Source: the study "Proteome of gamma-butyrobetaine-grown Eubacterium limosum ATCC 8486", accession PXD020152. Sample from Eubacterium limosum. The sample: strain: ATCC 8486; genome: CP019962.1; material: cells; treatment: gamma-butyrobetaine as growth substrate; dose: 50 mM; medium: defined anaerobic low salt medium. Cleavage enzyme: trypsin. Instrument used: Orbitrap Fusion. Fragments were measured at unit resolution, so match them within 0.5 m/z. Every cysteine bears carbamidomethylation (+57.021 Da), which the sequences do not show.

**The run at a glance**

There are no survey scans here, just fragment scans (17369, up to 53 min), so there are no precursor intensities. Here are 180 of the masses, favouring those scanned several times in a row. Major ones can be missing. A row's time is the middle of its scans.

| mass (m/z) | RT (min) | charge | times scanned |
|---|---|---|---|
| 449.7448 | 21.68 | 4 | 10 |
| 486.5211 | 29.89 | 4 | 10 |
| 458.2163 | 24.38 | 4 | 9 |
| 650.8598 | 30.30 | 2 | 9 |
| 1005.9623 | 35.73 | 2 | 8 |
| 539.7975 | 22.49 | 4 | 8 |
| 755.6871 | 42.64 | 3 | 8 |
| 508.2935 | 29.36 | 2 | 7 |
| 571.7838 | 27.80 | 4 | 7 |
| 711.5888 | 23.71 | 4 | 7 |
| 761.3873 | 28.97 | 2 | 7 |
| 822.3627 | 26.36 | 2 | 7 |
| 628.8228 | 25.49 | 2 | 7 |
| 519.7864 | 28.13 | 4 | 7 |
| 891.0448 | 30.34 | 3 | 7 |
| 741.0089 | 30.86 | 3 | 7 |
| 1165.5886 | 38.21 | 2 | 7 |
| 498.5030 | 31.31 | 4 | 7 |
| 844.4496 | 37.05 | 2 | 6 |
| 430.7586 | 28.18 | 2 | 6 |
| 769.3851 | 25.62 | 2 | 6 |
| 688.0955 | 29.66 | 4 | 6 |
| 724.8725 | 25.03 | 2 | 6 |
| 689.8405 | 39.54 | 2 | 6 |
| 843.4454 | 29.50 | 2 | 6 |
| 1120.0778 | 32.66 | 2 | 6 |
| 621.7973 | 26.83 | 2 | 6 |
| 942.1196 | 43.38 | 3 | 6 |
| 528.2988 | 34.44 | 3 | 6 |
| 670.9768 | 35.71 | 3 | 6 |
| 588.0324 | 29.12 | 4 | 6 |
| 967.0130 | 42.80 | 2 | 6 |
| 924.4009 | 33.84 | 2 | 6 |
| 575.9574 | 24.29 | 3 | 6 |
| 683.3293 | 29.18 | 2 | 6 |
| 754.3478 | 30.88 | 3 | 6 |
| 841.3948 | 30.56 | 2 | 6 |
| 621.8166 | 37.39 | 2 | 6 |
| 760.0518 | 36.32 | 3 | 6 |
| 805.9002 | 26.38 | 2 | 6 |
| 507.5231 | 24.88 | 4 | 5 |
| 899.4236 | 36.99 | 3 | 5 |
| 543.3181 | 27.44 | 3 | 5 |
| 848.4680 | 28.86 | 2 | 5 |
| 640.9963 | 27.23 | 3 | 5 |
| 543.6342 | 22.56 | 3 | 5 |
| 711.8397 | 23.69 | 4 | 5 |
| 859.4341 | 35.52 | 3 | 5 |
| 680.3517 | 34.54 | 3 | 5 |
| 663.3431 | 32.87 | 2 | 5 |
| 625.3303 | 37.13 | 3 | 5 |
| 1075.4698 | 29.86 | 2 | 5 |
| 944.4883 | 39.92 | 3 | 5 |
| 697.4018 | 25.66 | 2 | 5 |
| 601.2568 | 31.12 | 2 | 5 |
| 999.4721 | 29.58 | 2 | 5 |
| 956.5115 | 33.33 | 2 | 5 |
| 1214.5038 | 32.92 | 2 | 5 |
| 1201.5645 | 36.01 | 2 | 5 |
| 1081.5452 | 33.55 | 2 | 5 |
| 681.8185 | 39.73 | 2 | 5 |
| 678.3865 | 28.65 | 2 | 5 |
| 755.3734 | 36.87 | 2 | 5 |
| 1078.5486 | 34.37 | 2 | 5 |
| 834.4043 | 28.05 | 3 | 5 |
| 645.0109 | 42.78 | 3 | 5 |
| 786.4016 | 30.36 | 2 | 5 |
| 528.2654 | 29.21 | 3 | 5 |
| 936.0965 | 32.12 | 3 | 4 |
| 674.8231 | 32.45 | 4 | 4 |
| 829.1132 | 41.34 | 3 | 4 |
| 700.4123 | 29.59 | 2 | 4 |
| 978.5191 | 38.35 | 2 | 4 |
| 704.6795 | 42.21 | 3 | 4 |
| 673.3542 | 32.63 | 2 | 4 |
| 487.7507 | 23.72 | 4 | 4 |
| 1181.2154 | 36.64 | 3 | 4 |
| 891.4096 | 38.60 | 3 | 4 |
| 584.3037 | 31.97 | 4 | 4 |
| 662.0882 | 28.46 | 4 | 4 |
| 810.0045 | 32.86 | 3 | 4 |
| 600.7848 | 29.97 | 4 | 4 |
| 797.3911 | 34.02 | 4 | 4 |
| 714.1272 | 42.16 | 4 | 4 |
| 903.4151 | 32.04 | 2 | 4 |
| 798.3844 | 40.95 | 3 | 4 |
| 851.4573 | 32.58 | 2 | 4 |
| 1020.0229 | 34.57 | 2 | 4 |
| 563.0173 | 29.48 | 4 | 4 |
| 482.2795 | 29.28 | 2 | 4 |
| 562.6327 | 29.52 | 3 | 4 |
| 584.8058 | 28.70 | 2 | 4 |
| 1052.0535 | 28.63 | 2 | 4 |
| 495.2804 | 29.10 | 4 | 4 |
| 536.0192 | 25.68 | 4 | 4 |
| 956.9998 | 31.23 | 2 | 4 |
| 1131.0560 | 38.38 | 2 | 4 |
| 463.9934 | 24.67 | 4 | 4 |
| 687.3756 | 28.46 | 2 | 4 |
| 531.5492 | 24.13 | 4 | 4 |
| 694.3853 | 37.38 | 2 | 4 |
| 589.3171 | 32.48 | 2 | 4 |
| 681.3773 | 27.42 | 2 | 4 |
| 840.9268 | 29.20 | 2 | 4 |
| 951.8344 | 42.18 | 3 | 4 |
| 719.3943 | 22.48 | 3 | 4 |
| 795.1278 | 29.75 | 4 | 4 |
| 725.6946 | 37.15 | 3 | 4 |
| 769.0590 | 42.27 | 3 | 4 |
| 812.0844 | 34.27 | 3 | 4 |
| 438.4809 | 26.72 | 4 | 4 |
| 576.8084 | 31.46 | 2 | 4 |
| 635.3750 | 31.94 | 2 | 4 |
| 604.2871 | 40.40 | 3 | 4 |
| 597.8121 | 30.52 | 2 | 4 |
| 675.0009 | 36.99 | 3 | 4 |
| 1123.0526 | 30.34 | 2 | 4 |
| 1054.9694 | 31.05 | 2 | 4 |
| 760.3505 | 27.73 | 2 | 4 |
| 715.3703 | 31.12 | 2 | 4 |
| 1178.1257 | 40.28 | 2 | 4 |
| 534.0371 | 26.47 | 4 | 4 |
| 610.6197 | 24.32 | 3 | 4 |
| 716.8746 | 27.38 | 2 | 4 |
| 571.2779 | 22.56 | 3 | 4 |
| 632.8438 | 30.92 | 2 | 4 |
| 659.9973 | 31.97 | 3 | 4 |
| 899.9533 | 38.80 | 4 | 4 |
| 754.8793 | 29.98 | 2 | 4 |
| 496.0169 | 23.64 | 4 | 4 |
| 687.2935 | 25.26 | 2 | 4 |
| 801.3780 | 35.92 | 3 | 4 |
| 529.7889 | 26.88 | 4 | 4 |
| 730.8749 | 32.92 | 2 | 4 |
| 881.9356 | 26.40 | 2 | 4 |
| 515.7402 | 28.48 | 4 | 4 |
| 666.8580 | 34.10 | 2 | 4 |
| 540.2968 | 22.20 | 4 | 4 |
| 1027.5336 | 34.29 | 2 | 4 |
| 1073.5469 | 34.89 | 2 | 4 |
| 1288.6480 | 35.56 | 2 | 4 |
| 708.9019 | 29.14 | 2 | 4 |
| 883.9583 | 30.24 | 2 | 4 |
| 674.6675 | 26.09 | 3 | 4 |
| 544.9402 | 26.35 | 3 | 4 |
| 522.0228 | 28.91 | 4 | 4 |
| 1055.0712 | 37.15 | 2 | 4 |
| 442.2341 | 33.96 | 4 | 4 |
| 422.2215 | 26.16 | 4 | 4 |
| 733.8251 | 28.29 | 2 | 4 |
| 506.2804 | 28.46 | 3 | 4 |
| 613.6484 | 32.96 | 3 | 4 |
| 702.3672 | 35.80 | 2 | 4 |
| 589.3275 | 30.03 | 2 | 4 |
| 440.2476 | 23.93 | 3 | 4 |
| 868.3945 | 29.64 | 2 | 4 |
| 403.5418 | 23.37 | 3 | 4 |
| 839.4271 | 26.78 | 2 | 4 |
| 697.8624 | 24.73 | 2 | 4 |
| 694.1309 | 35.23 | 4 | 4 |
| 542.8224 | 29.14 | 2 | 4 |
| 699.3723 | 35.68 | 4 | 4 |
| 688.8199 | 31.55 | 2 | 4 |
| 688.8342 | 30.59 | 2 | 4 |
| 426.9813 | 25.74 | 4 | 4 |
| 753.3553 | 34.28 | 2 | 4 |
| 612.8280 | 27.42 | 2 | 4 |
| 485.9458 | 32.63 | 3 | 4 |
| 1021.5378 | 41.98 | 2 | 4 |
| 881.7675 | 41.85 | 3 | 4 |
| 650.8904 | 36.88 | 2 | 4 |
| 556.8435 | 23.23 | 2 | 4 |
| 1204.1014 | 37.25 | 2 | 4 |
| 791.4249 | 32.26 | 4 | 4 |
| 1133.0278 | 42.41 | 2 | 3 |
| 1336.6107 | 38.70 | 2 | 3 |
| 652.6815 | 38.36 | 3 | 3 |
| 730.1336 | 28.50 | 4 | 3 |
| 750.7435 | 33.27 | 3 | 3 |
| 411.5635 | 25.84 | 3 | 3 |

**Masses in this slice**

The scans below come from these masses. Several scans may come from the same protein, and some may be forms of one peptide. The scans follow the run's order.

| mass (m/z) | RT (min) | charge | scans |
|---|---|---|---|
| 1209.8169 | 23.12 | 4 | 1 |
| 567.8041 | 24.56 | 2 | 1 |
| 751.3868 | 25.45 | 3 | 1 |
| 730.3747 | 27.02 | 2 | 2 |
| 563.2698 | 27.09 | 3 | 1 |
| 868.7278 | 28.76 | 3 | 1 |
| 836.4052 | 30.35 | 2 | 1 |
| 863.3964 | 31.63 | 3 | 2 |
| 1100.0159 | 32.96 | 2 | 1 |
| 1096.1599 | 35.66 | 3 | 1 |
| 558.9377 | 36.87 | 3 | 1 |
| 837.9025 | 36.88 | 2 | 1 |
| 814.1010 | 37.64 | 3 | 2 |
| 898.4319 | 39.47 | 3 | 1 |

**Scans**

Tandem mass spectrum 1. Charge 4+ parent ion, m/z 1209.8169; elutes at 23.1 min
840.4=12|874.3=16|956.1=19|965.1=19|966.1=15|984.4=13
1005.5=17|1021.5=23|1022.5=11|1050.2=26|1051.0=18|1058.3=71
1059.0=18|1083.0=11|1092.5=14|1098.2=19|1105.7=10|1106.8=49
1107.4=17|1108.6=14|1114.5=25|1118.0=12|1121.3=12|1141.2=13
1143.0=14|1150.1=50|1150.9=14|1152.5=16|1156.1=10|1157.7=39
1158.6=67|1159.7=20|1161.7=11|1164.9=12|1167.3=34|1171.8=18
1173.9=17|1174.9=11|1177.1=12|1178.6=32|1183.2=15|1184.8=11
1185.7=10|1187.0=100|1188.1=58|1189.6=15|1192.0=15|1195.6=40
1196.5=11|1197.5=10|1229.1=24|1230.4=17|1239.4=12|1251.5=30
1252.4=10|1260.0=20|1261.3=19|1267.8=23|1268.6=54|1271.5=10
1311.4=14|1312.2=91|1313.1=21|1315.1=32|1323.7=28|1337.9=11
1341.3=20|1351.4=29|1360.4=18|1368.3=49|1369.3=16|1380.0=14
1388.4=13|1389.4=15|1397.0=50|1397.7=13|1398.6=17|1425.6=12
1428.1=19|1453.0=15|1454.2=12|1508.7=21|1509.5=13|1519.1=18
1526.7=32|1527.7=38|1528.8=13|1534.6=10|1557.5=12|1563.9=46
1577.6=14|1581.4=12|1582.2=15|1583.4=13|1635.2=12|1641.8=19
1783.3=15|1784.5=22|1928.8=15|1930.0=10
Proposed peptide: not identified

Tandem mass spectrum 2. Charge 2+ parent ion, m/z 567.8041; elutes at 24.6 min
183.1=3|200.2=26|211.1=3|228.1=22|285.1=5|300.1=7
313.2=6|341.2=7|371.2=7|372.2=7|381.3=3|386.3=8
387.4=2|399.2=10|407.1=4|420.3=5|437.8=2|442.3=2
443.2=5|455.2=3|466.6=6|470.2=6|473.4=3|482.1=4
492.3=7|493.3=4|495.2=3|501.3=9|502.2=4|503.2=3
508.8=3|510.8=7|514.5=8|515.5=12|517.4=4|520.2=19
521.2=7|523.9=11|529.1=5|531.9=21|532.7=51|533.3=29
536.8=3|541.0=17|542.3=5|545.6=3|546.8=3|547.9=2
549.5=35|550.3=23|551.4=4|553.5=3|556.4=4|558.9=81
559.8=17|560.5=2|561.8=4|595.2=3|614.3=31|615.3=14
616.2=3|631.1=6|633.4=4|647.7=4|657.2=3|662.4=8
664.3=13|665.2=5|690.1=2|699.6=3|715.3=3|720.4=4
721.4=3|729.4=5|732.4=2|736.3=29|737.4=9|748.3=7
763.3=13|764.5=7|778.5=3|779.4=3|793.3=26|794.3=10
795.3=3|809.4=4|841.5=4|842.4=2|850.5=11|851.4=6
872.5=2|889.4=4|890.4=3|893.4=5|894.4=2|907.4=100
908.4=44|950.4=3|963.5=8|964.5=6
Proposed peptide: NLGSTLETTAK
Assignment confidence: confident, 99%
Other candidates: none
Protein: DUF948 domain-containing protein (B2M23_11740, A0AAC9W3E0)
Identified fragments: 420.3: y4, 662.4: y6, 763.3: y7, 850.5: y8, 907.4: y9, 228.1: b2, 285.1: b3, 715.3: b7, 211.1: b2-NH3, 455.2: b5-H2O, 200.2: a2 or y2-H2O, 558.9: parent-H2O++, 764.5: y7 isotope, 851.4: y8 isotope, 908.4: y9 isotope

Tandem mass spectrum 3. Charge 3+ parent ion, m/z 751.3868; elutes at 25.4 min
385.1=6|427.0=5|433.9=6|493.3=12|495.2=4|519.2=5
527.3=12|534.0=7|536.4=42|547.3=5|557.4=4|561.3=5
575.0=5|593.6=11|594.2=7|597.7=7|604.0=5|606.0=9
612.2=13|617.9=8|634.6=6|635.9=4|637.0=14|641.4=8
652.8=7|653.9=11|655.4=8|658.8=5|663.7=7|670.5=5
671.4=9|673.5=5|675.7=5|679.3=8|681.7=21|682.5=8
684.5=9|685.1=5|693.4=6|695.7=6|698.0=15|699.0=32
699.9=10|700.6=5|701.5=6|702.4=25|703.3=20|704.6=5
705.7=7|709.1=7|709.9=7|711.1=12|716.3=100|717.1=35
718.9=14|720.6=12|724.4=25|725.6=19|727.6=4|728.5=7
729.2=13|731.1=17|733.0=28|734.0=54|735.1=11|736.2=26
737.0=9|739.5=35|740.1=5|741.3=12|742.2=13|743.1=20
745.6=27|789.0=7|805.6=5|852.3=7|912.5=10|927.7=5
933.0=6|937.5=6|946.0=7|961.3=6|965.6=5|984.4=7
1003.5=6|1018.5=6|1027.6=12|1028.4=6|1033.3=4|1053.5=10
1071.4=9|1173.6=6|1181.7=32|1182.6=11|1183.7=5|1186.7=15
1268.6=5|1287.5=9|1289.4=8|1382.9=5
Proposed peptide: VVSDRPVVLTN(+0.98)SGGHGGWANTK
Assignment confidence: confident, 99%
Other candidates: none
Protein: Amidohydrolase 3 domain-containing protein (B2M23_10895, A0AAC9W3F4)
Identified fragments: 984.4: y10, 1071.4: y11, 536.4: y11++, 1186.7: y12, 1287.5: y13, 1027.6: y20++, 557.4: b5, 965.6: b9, 1181.7: b11, 1268.6: b12, 1382.9: b14, 789.0: b16++, 946.0: b19++, 716.3: y7-NH3, 1053.5: b21++ or y11-H2O, 745.6: parent-H2O+++, 717.1: y7-NH3 isotope, 1182.6: b11 isotope

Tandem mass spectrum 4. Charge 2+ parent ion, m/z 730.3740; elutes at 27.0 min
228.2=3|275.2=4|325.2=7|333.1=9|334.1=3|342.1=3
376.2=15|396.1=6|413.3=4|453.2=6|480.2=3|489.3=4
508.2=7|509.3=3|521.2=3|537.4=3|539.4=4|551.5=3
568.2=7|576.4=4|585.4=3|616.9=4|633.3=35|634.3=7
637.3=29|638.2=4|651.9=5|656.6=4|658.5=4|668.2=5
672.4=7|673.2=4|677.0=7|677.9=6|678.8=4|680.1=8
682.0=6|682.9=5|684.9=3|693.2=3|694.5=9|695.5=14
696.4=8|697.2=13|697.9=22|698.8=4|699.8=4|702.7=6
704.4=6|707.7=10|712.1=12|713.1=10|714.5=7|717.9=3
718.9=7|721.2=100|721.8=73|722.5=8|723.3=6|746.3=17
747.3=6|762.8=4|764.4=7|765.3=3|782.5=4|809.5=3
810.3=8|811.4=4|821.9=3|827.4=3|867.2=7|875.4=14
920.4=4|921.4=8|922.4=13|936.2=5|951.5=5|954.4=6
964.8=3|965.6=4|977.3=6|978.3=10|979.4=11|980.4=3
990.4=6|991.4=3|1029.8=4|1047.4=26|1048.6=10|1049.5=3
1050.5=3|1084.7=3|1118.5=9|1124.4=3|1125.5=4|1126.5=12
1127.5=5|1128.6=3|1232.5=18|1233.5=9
Proposed peptide: QVNAGDEIGSITAGK
Assignment confidence: confident, 99%
Other candidates: none
Protein: Amidohydrolase 3 domain-containing protein (B2M23_10895, A0AAC9W3F4)
Identified fragments: 275.2: y3, 376.2: y4, 489.3: y5, 576.4: y6, 633.3: y7, 746.3: y8, 875.4: y9, 990.4: y10, 1047.4: y11, 1118.5: y12, 1232.5: y13, 228.2: b2, 342.1: b3, 827.4: b8, 396.1: b4-NH3, 453.2: b5-NH3, 568.2: b6-NH3, 697.2: b7-NH3, 810.3: b8-NH3, 954.4: b10-NH3, 721.2: parent-H2O++, 634.3: y7 isotope, 747.3: y8 isotope, 811.4: b8-NH3 isotope, 991.4: y10 isotope, 1048.6: y11 isotope, 1233.5: y13 isotope

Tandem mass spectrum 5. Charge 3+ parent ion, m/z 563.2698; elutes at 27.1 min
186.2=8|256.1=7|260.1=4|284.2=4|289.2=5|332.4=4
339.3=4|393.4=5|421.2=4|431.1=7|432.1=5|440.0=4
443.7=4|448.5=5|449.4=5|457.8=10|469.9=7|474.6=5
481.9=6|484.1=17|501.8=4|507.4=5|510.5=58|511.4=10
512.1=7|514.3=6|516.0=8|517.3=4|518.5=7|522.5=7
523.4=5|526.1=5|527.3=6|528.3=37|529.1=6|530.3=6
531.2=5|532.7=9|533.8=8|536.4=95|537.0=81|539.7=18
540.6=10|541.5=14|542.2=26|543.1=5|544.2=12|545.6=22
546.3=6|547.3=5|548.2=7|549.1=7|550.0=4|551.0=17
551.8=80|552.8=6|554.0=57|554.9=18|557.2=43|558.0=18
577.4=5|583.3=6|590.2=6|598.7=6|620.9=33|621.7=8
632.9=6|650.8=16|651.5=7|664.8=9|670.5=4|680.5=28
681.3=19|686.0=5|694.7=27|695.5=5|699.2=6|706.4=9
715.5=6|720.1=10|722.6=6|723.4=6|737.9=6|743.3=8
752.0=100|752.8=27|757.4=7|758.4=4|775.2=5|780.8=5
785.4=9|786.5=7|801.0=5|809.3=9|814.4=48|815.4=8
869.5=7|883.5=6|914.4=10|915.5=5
Proposed peptide: ANDM(+15.99)LGGVEDSVSHLK
Assignment confidence: confident, 99%
Other candidates: none
Protein: DUF948 domain-containing protein (B2M23_11740, A0AAC9W3E0)
Identified fragments: 260.1: y2, 484.1: y4, 583.3: y5, 670.5: y6, 785.4: y7, 914.4: y8, 457.8: y8++, 620.9: y12++, 694.7: y13++, 752.0: y14++, 809.3: y15++, 539.7: y15+++, 186.2: b2, 544.2: b5-NH3 or b11-H2O++, 557.2: parent-H2O+++, 915.5: y8 isotope

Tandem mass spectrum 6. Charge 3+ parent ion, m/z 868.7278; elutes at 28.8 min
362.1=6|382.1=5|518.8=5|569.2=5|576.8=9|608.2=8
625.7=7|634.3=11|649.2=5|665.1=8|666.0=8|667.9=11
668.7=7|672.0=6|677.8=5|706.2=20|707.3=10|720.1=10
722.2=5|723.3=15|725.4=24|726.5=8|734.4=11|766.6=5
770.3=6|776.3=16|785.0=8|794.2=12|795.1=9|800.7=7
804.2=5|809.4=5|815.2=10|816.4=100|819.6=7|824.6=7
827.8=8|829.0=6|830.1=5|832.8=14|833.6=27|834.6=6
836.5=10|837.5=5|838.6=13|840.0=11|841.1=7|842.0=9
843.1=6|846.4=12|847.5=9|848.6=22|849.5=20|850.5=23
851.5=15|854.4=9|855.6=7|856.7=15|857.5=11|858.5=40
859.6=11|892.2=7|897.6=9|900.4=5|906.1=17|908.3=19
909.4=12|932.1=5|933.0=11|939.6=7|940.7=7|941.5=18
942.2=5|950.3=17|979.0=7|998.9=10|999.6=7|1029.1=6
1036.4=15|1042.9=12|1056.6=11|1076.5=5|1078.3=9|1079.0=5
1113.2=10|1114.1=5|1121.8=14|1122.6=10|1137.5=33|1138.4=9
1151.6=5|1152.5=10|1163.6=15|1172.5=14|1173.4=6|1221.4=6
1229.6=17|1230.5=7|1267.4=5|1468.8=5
Proposed peptide: AQIHNIM(+15.99)DNVDSITQNADDMTNK
Assignment confidence: confident, 98%
Other candidates: none
Protein: DUF948 domain-containing protein (B2M23_11740, A0AAC9W3E0)
Identified fragments: 608.2: y5, 723.3: y6, 794.2: y7, 908.3: y8, 1036.4: y9, 1137.5: y10, 833.6: y15++, 1078.3: y19++, 1152.5: b10, 576.8: b10++, 634.3: b11++, 677.8: b12++, 734.4: b13++, 785.0: b14++, 906.1: b16++, 941.5: b17++, 998.9: b18++, 1056.6: b19++, 1172.5: b21++, 1229.6: b22++, 706.2: y6-NH3, 725.4: b13-H2O++, 840.0: b15-H2O++, 1113.2: b20-H2O++, 1163.6: b21-H2O++, 707.3: y6-NH3 isotope, 909.4: y8 isotope, 1138.4: y10 isotope

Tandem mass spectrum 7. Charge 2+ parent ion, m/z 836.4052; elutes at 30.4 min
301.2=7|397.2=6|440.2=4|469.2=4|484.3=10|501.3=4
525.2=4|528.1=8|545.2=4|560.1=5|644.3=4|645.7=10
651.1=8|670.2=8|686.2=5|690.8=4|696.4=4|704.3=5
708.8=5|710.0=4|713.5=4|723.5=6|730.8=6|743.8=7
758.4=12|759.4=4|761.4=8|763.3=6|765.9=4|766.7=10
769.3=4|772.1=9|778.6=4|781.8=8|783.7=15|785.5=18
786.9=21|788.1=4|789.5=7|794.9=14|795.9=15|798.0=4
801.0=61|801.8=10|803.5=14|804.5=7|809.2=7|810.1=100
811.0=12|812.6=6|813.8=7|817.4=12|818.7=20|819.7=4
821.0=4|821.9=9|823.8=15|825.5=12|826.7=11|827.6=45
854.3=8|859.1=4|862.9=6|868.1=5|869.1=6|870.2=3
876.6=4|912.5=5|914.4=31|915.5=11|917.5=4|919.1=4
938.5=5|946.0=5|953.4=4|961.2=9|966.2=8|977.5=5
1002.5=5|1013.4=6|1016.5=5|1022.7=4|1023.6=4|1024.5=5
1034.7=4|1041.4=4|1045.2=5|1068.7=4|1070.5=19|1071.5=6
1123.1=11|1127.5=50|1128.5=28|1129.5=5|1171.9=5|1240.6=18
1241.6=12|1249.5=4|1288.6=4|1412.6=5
Relative to scan 5, this peptide measures about 15.99 Da lighter. Shared peaks include that scan's y4, y6, y7 and y8. Shifted by that mass, divided by the ion's charge: scan 5's y14++ to 743.8, y15++ to 801.0.
Proposed peptide: ANDMLGGVEDSVSHLK
Assignment confidence: confident, 99%
Other candidates: none
Protein: DUF948 domain-containing protein (B2M23_11740, A0AAC9W3E0)
Identified fragments: 397.2: y3, 484.3: y4, 670.2: y6, 785.5: y7, 914.4: y8, 1070.5: y10, 1127.5: y11, 1240.6: y12, 743.8: y14++, 801.0: y15++, 301.2: b3, 545.2: b5, 758.4: b8, 1002.5: b10, 1412.6: b14, 528.1: b5-NH3, 827.6: parent-H2O++, 759.4: b8 isotope, 915.5: y8 isotope, 1128.5: y11 isotope, 1241.6: y12 isotope

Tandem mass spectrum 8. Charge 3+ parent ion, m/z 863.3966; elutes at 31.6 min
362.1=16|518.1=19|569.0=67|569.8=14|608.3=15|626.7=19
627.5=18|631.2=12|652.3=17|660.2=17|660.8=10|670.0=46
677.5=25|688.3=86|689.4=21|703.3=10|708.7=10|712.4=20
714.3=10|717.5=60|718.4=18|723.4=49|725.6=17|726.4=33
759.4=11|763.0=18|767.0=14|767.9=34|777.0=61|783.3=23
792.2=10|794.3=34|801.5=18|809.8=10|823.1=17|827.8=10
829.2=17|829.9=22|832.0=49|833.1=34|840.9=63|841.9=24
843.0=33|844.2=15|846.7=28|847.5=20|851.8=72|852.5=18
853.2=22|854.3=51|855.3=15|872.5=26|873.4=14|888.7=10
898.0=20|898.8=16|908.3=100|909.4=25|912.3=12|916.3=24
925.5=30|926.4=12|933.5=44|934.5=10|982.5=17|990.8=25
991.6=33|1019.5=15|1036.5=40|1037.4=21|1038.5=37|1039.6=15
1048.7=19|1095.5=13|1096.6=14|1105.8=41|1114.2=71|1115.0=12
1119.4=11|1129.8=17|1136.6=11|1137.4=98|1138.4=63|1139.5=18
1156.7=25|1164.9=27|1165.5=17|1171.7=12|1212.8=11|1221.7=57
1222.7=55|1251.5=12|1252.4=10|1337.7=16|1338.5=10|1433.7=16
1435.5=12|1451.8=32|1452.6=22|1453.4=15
Relative to scan 6, this peptide measures about 15.99 Da lighter. Shared peaks include scan 6's y5, y6, y7, y8, y9 and y10. Moved by the same mass, divided by the ion's charge: that scan's b12++ to 670.0, b13++ to 726.4, b14++ to 777.0, b16++ to 898.0, b17++ to 933.5.
Proposed peptide: AQIHNIMDNVDSITQNADDMTNK
Assignment confidence: confident, 99%
Other candidates: none
Protein: DUF948 domain-containing protein (B2M23_11740, A0AAC9W3E0)
Identified fragments: 362.1: y3, 608.3: y5, 723.4: y6, 794.3: y7, 908.3: y8, 1036.5: y9, 1137.4: y10, 1337.7: y12, 1251.5: b11, 670.0: b12++, 1451.8: b13, 726.4: b13++, 777.0: b14++, 840.9: b15++, 898.0: b16++, 933.5: b17++, 990.8: b18++, 1048.7: b19++, 1114.2: b20++, 1221.7: b22++, 1433.7: b13-H2O, 569.0: b10++ or y10++, 1119.4: y10-H2O or b10-NH3, 909.4: y8 isotope, 1252.4: b11 isotope

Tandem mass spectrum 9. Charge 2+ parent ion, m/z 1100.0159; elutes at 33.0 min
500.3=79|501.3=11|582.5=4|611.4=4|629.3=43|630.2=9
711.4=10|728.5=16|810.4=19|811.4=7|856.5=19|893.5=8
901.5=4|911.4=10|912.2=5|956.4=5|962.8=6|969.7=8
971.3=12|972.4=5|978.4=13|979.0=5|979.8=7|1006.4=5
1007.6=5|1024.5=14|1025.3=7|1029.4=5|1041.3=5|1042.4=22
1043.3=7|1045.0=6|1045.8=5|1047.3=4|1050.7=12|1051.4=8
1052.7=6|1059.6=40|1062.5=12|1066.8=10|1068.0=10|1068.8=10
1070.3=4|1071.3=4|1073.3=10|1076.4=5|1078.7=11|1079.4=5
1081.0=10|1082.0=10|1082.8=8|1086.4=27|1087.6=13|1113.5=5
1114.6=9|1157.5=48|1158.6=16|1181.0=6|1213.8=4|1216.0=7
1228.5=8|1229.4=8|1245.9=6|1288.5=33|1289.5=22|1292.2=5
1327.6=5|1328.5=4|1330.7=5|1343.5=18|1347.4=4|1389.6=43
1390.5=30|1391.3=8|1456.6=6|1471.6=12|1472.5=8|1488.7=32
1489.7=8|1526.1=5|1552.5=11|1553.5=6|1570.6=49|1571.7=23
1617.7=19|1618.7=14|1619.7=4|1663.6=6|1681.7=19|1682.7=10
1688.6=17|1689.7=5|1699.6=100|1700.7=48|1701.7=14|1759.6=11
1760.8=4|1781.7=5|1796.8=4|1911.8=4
Proposed peptide: N(+0.98)GAPVAAEVTMADDQVEPDLR
Assignment confidence: fairly confident, 95%
Other candidates: none
Protein: Ig-like domain-containing protein (PTZ04_19155, A0ABT5UTT5)
Identified fragments: 500.3: y4, 629.3: y5, 728.5: y6, 856.5: y7, 971.3: y8, 1086.4: y9, 1157.5: y10, 1288.5: y11, 1389.6: y12, 1488.7: y13, 1617.7: y14, 1688.6: y15, 978.4: y18++, 810.4: b9, 911.4: b10, 1042.4: b11, 1113.5: b12, 1228.5: b13, 1343.5: b14, 1471.6: b15, 1570.6: b16, 1699.6: b17, 1796.8: b18, 1911.8: b19, 611.4: y5-H2O, 893.5: b10-H2O, 1024.5: b11-H2O, 1681.7: b17-H2O, 711.4: b8 or y6-NH3, 501.3: y4 isotope, 630.2: y5 isotope, 811.4: b9 isotope, 972.4: y8 isotope, 1025.3: b11-H2O isotope, 1043.3: b11 isotope, 1087.6: y9 isotope, 1158.6: y10 isotope, 1289.5: y11 isotope, 1390.5: y12 isotope, 1472.5: b15 isotope, 1489.7: y13 isotope, 1571.7: b16 isotope, 1618.7: y14 isotope, 1689.7: y15 isotope, 1700.7: b17 isotope

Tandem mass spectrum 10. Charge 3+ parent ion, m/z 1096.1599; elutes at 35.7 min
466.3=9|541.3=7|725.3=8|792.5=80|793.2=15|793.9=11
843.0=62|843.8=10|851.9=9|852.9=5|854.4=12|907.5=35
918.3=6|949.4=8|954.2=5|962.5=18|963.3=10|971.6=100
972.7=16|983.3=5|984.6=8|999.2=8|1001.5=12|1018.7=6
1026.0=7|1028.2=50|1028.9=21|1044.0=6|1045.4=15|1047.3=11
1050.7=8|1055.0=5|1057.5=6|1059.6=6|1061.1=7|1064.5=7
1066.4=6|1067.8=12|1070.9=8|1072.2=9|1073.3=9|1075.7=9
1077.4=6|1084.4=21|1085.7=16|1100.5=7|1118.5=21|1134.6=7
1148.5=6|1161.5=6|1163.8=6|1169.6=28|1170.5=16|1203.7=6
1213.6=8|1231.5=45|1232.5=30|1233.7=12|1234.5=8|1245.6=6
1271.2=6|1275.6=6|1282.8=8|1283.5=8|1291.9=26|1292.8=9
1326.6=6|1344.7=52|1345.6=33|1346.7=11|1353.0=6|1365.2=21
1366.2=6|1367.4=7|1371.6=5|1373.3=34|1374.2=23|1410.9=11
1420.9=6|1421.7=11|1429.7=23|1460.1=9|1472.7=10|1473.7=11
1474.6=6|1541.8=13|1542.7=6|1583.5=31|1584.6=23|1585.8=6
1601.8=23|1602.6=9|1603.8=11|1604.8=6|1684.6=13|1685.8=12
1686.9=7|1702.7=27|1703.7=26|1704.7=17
Proposed peptide: no peptide assigned

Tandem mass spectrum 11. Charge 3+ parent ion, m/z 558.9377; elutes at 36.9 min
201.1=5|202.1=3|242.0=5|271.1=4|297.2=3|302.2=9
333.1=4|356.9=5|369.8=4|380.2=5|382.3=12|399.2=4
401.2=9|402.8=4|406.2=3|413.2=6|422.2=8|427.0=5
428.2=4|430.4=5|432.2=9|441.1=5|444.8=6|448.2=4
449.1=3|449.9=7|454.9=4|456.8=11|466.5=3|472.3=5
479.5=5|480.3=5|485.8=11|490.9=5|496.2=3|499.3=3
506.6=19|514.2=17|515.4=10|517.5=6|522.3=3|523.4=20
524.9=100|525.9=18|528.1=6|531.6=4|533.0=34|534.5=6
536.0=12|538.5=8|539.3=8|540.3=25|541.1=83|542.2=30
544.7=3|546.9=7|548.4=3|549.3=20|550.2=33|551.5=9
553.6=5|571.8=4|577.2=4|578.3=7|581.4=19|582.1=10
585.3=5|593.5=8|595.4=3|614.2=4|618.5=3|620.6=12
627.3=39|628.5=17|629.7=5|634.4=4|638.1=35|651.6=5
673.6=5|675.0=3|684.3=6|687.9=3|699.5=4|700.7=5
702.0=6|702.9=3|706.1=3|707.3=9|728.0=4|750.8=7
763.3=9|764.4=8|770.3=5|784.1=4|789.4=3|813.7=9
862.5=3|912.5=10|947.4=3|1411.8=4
Proposed peptide: DDAVLIGEVWEDASR
Assignment confidence: confident, 99%
Other candidates: none
Protein: Alpha-glycosidase (B2M23_07160, A0AAC9QT59)
Identified fragments: 333.1: y3, 448.2: y4, 577.2: y5, 763.3: y6, 382.3: y6++, 862.5: y7, 524.9: y9++, 581.4: y10++, 638.1: y11++, 302.2: b3, 401.2: b4, 514.2: b5, 627.3: b6, 684.3: b7, 912.5: b9, 456.8: b9++, 550.2: b10++, 707.3: b13++, 541.1: b10-H2O++, 628.5: b6 isotope

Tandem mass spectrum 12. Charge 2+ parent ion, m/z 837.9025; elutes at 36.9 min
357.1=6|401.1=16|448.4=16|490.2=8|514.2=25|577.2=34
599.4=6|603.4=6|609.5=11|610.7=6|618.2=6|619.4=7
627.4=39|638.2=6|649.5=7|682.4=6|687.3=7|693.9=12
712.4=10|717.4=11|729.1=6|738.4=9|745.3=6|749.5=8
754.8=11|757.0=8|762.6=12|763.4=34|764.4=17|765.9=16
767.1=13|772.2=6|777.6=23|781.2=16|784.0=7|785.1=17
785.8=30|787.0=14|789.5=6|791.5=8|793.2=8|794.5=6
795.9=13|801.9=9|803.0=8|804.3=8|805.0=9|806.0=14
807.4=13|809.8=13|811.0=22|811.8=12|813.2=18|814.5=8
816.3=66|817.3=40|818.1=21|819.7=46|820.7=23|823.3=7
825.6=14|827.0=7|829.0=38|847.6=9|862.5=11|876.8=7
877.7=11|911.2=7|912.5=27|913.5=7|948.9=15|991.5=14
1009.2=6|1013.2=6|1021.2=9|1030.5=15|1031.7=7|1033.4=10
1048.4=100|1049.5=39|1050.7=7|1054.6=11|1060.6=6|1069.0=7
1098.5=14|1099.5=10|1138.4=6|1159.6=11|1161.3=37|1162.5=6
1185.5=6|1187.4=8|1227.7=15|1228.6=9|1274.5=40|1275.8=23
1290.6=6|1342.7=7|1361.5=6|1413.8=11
The same neutral mass as scan 11, in a different charge state and at about the same time. Shared peaks include that scan's b4, b5, b6, b9, y4, y5, y6 and y7.
Proposed peptide: DDAVLIGEVWEDASR
Assignment confidence: confident, 99%
Other candidates: none
Protein: Alpha-glycosidase (B2M23_07160, A0AAC9QT59)
Identified fragments: 448.4: y4, 577.2: y5, 763.4: y6, 862.5: y7, 991.5: y8, 1048.4: y9, 1161.3: y10, 1274.5: y11, 401.1: b4, 514.2: b5, 627.4: b6, 813.2: b8, 912.5: b9, 1098.5: b10, 1227.7: b11, 1342.7: b12, 1413.8: b13, 745.3: y6-H2O, 1030.5: y9-H2O, 599.4: a6, 829.0: parent-H2O++, 764.4: y6 isotope, 913.5: b9 isotope, 1049.5: y9 isotope, 1099.5: b10 isotope, 1162.5: y10 isotope, 1228.6: b11 isotope

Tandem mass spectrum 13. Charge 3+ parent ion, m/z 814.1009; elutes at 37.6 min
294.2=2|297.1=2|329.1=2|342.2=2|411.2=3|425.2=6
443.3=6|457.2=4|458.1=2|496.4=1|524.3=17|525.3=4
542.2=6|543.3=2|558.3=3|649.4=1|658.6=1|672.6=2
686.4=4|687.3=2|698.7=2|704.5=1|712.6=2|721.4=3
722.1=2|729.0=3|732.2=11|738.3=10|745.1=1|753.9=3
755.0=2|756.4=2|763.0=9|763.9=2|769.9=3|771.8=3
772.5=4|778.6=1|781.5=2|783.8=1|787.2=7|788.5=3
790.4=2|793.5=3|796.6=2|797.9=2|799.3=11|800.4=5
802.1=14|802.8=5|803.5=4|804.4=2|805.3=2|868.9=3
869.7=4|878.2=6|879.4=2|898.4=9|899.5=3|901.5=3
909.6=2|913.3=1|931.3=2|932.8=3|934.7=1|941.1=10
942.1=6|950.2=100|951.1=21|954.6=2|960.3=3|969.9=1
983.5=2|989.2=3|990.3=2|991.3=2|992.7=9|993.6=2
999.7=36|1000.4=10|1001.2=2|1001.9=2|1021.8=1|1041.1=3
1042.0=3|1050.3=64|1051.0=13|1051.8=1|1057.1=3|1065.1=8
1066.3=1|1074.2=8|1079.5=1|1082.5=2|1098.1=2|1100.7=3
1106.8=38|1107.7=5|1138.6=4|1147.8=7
Proposed peptide: DLLTVPTDEIKDTTVLQTYFK
Assignment confidence: confident, 99%
Other candidates: none
Protein: Amidohydrolase 3 domain-containing protein (B2M23_10895, A0AAC9W3F4)
Identified fragments: 457.2: y3, 558.3: y4, 686.4: y5, 799.3: y6, 898.4: y7, 729.0: y12++, 793.5: y13++, 901.5: y15++, 950.2: y16++, 999.7: y17++, 1050.3: y18++, 1106.8: y19++, 738.3: y19+++, 342.2: b3, 443.3: b4, 542.2: b5, 721.4: b13++, 771.8: b14++, 992.7: b18++, 1074.2: b19++, 1147.8: b20++, 941.1: y16-H2O++, 732.2: y19-H2O+++, 425.2: b4-H2O, 524.3: b5-H2O, 763.0: b14-H2O++, 525.3: b5-H2O isotope, 543.3: b5 isotope, 687.3: y5 isotope, 800.4: y6 isotope, 899.5: y7 isotope

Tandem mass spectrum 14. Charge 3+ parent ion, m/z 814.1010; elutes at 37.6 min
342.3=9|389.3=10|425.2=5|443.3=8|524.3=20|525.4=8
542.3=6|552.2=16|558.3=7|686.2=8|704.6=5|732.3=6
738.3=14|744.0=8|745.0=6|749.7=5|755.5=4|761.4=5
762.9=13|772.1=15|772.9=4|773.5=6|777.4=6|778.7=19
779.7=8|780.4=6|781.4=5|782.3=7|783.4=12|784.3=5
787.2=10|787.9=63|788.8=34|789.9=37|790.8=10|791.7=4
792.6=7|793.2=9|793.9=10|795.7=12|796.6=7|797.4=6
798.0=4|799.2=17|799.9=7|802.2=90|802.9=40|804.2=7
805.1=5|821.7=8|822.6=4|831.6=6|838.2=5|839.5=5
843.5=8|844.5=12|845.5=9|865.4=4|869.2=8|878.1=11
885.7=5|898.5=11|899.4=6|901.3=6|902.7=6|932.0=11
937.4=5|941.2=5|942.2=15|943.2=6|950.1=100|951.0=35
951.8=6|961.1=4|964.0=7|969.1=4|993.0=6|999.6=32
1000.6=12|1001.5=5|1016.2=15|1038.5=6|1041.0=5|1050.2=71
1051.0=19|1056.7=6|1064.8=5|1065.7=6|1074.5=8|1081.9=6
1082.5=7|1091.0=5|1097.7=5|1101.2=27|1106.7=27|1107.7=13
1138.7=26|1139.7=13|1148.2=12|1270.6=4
The same precursor as scan 13 and at about the same time. Recurring here: that scan's y5, y6, y7, y13++, y16++, y18++, y19++ and y19+++.
Proposed peptide: DLLTVPTDEIKDTTVLQTYFK
Assignment confidence: confident, 99%
Other candidates: none
Protein: Amidohydrolase 3 domain-containing protein (B2M23_10895, A0AAC9W3F4)
Identified fragments: 558.3: y4, 686.2: y5, 799.2: y6, 898.5: y7, 999.6: y8, 793.9: y13++, 950.1: y16++, 1050.2: y18++, 1106.7: y19++, 738.3: y19+++, 342.3: b3, 443.3: b4, 542.3: b5, 772.1: b14++, 821.7: b15++, 878.1: b16++, 942.2: b17++, 1074.5: b19++, 524.3: b5-H2O, 762.9: b14-H2O++, 869.2: b16-H2O++, 1138.7: b20-H2O++, 525.4: b5-H2O isotope, 899.4: y7 isotope, 1000.6: y8 isotope

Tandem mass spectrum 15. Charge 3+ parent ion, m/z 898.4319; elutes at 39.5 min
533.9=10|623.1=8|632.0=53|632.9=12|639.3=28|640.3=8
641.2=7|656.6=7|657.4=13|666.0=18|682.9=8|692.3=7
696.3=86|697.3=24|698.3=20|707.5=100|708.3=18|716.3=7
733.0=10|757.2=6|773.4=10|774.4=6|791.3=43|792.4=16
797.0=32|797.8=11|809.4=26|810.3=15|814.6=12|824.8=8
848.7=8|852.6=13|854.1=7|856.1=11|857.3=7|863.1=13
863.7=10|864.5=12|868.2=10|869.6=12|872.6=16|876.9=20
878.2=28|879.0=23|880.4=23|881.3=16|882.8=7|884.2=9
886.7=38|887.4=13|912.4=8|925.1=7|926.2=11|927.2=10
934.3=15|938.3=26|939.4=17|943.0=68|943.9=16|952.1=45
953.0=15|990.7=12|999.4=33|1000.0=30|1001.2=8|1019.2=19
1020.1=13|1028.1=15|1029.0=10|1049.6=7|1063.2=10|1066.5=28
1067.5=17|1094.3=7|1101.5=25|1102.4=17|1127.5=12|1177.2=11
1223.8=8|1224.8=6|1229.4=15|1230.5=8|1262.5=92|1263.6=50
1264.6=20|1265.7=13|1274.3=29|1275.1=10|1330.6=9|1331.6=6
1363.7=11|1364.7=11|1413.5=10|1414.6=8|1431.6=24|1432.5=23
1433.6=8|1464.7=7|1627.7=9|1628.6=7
Proposed peptide: FAEQTDVFYQTTPVWALGDEFTK
Assignment confidence: confident, 99%
Other candidates: none
Protein: Amidohydrolase 3 domain-containing protein (B2M23_10895, A0AAC9W3F4)
Identified fragments: 639.3: y5, 696.3: y6, 809.4: y7, 880.4: y8, 1066.5: y9, 533.9: y9++, 1262.5: y11, 632.0: y11++, 1363.7: y12, 1464.7: y13, 733.0: y13++, 797.0: y14++, 952.1: y16++, 692.3: b6, 791.3: b7, 938.3: b8, 1101.5: b9, 1229.4: b10, 1330.6: b11, 666.0: b11++, 1431.6: b12, 716.3: b12++, 1627.7: b14, 814.6: b14++, 943.0: b16++, 999.4: b17++, 1028.1: b18++, 1223.8: b21++, 1274.3: b22++, 1049.6: y9-NH3, 707.5: b12-H2O++, 640.3: y5 isotope, 697.3: y6 isotope, 792.4: b7 isotope, 810.3: y7 isotope, 881.3: y8 isotope, 939.4: b8 isotope, 1067.5: y9 isotope, 1102.4: b9 isotope, 1230.5: b10 isotope, 1263.6: y11 isotope, 1331.6: b11 isotope, 1364.7: y12 isotope, 1432.5: b12 isotope, 1628.6: b14 isotope

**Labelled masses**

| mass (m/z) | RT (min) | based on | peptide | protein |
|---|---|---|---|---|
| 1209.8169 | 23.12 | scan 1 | no label | - |
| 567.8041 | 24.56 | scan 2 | NLGSTLETTAK | DUF948 domain-containing protein (A0AAC9W3E0) |
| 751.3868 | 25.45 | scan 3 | VVSDRPVVLTN(+0.98)SGGHGGWANTK | Amidohydrolase 3 domain-containing protein (A0AAC9W3F4) |
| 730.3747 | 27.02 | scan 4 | QVNAGDEIGSITAGK | Amidohydrolase 3 domain-containing protein (A0AAC9W3F4) |
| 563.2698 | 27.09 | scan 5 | ANDM(+15.99)LGGVEDSVSHLK | DUF948 domain-containing protein (A0AAC9W3E0) |
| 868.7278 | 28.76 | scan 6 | AQIHNIM(+15.99)DNVDSITQNADDMTNK | DUF948 domain-containing protein (A0AAC9W3E0) |
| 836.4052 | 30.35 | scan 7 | ANDMLGGVEDSVSHLK | DUF948 domain-containing protein (A0AAC9W3E0) |
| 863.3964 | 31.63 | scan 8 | AQIHNIMDNVDSITQNADDMTNK | DUF948 domain-containing protein (A0AAC9W3E0) |
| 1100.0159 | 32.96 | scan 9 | N(+0.98)GAPVAAEVTMADDQVEPDLR | Ig-like domain-containing protein (A0ABT5UTT5) |
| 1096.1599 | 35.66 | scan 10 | no label | - |
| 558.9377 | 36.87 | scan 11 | DDAVLIGEVWEDASR | Alpha-glycosidase (A0AAC9QT59) |
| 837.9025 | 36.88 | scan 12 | DDAVLIGEVWEDASR | Alpha-glycosidase (A0AAC9QT59) |
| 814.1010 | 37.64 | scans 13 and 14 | DLLTVPTDEIKDTTVLQTYFK | Amidohydrolase 3 domain-containing protein (A0AAC9W3F4) |
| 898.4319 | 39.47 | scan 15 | FAEQTDVFYQTTPVWALGDEFTK | Amidohydrolase 3 domain-containing protein (A0AAC9W3F4) |

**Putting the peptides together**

- Scans 2, 5, 6, 7 and 8: 3 peptides of DUF948 domain-containing protein (B2M23_11740, A0AAC9W3E0). These scans cover residues 33-43 and 50-88 of its 127 residues.
- Scans 3, 4, 13, 14 and 15: 4 peptides of Amidohydrolase 3 domain-containing protein (B2M23_10895, A0AAC9W3F4). These scans cover residues 163-184, 412-434, 515-529 and 539-559 of its 574 residues.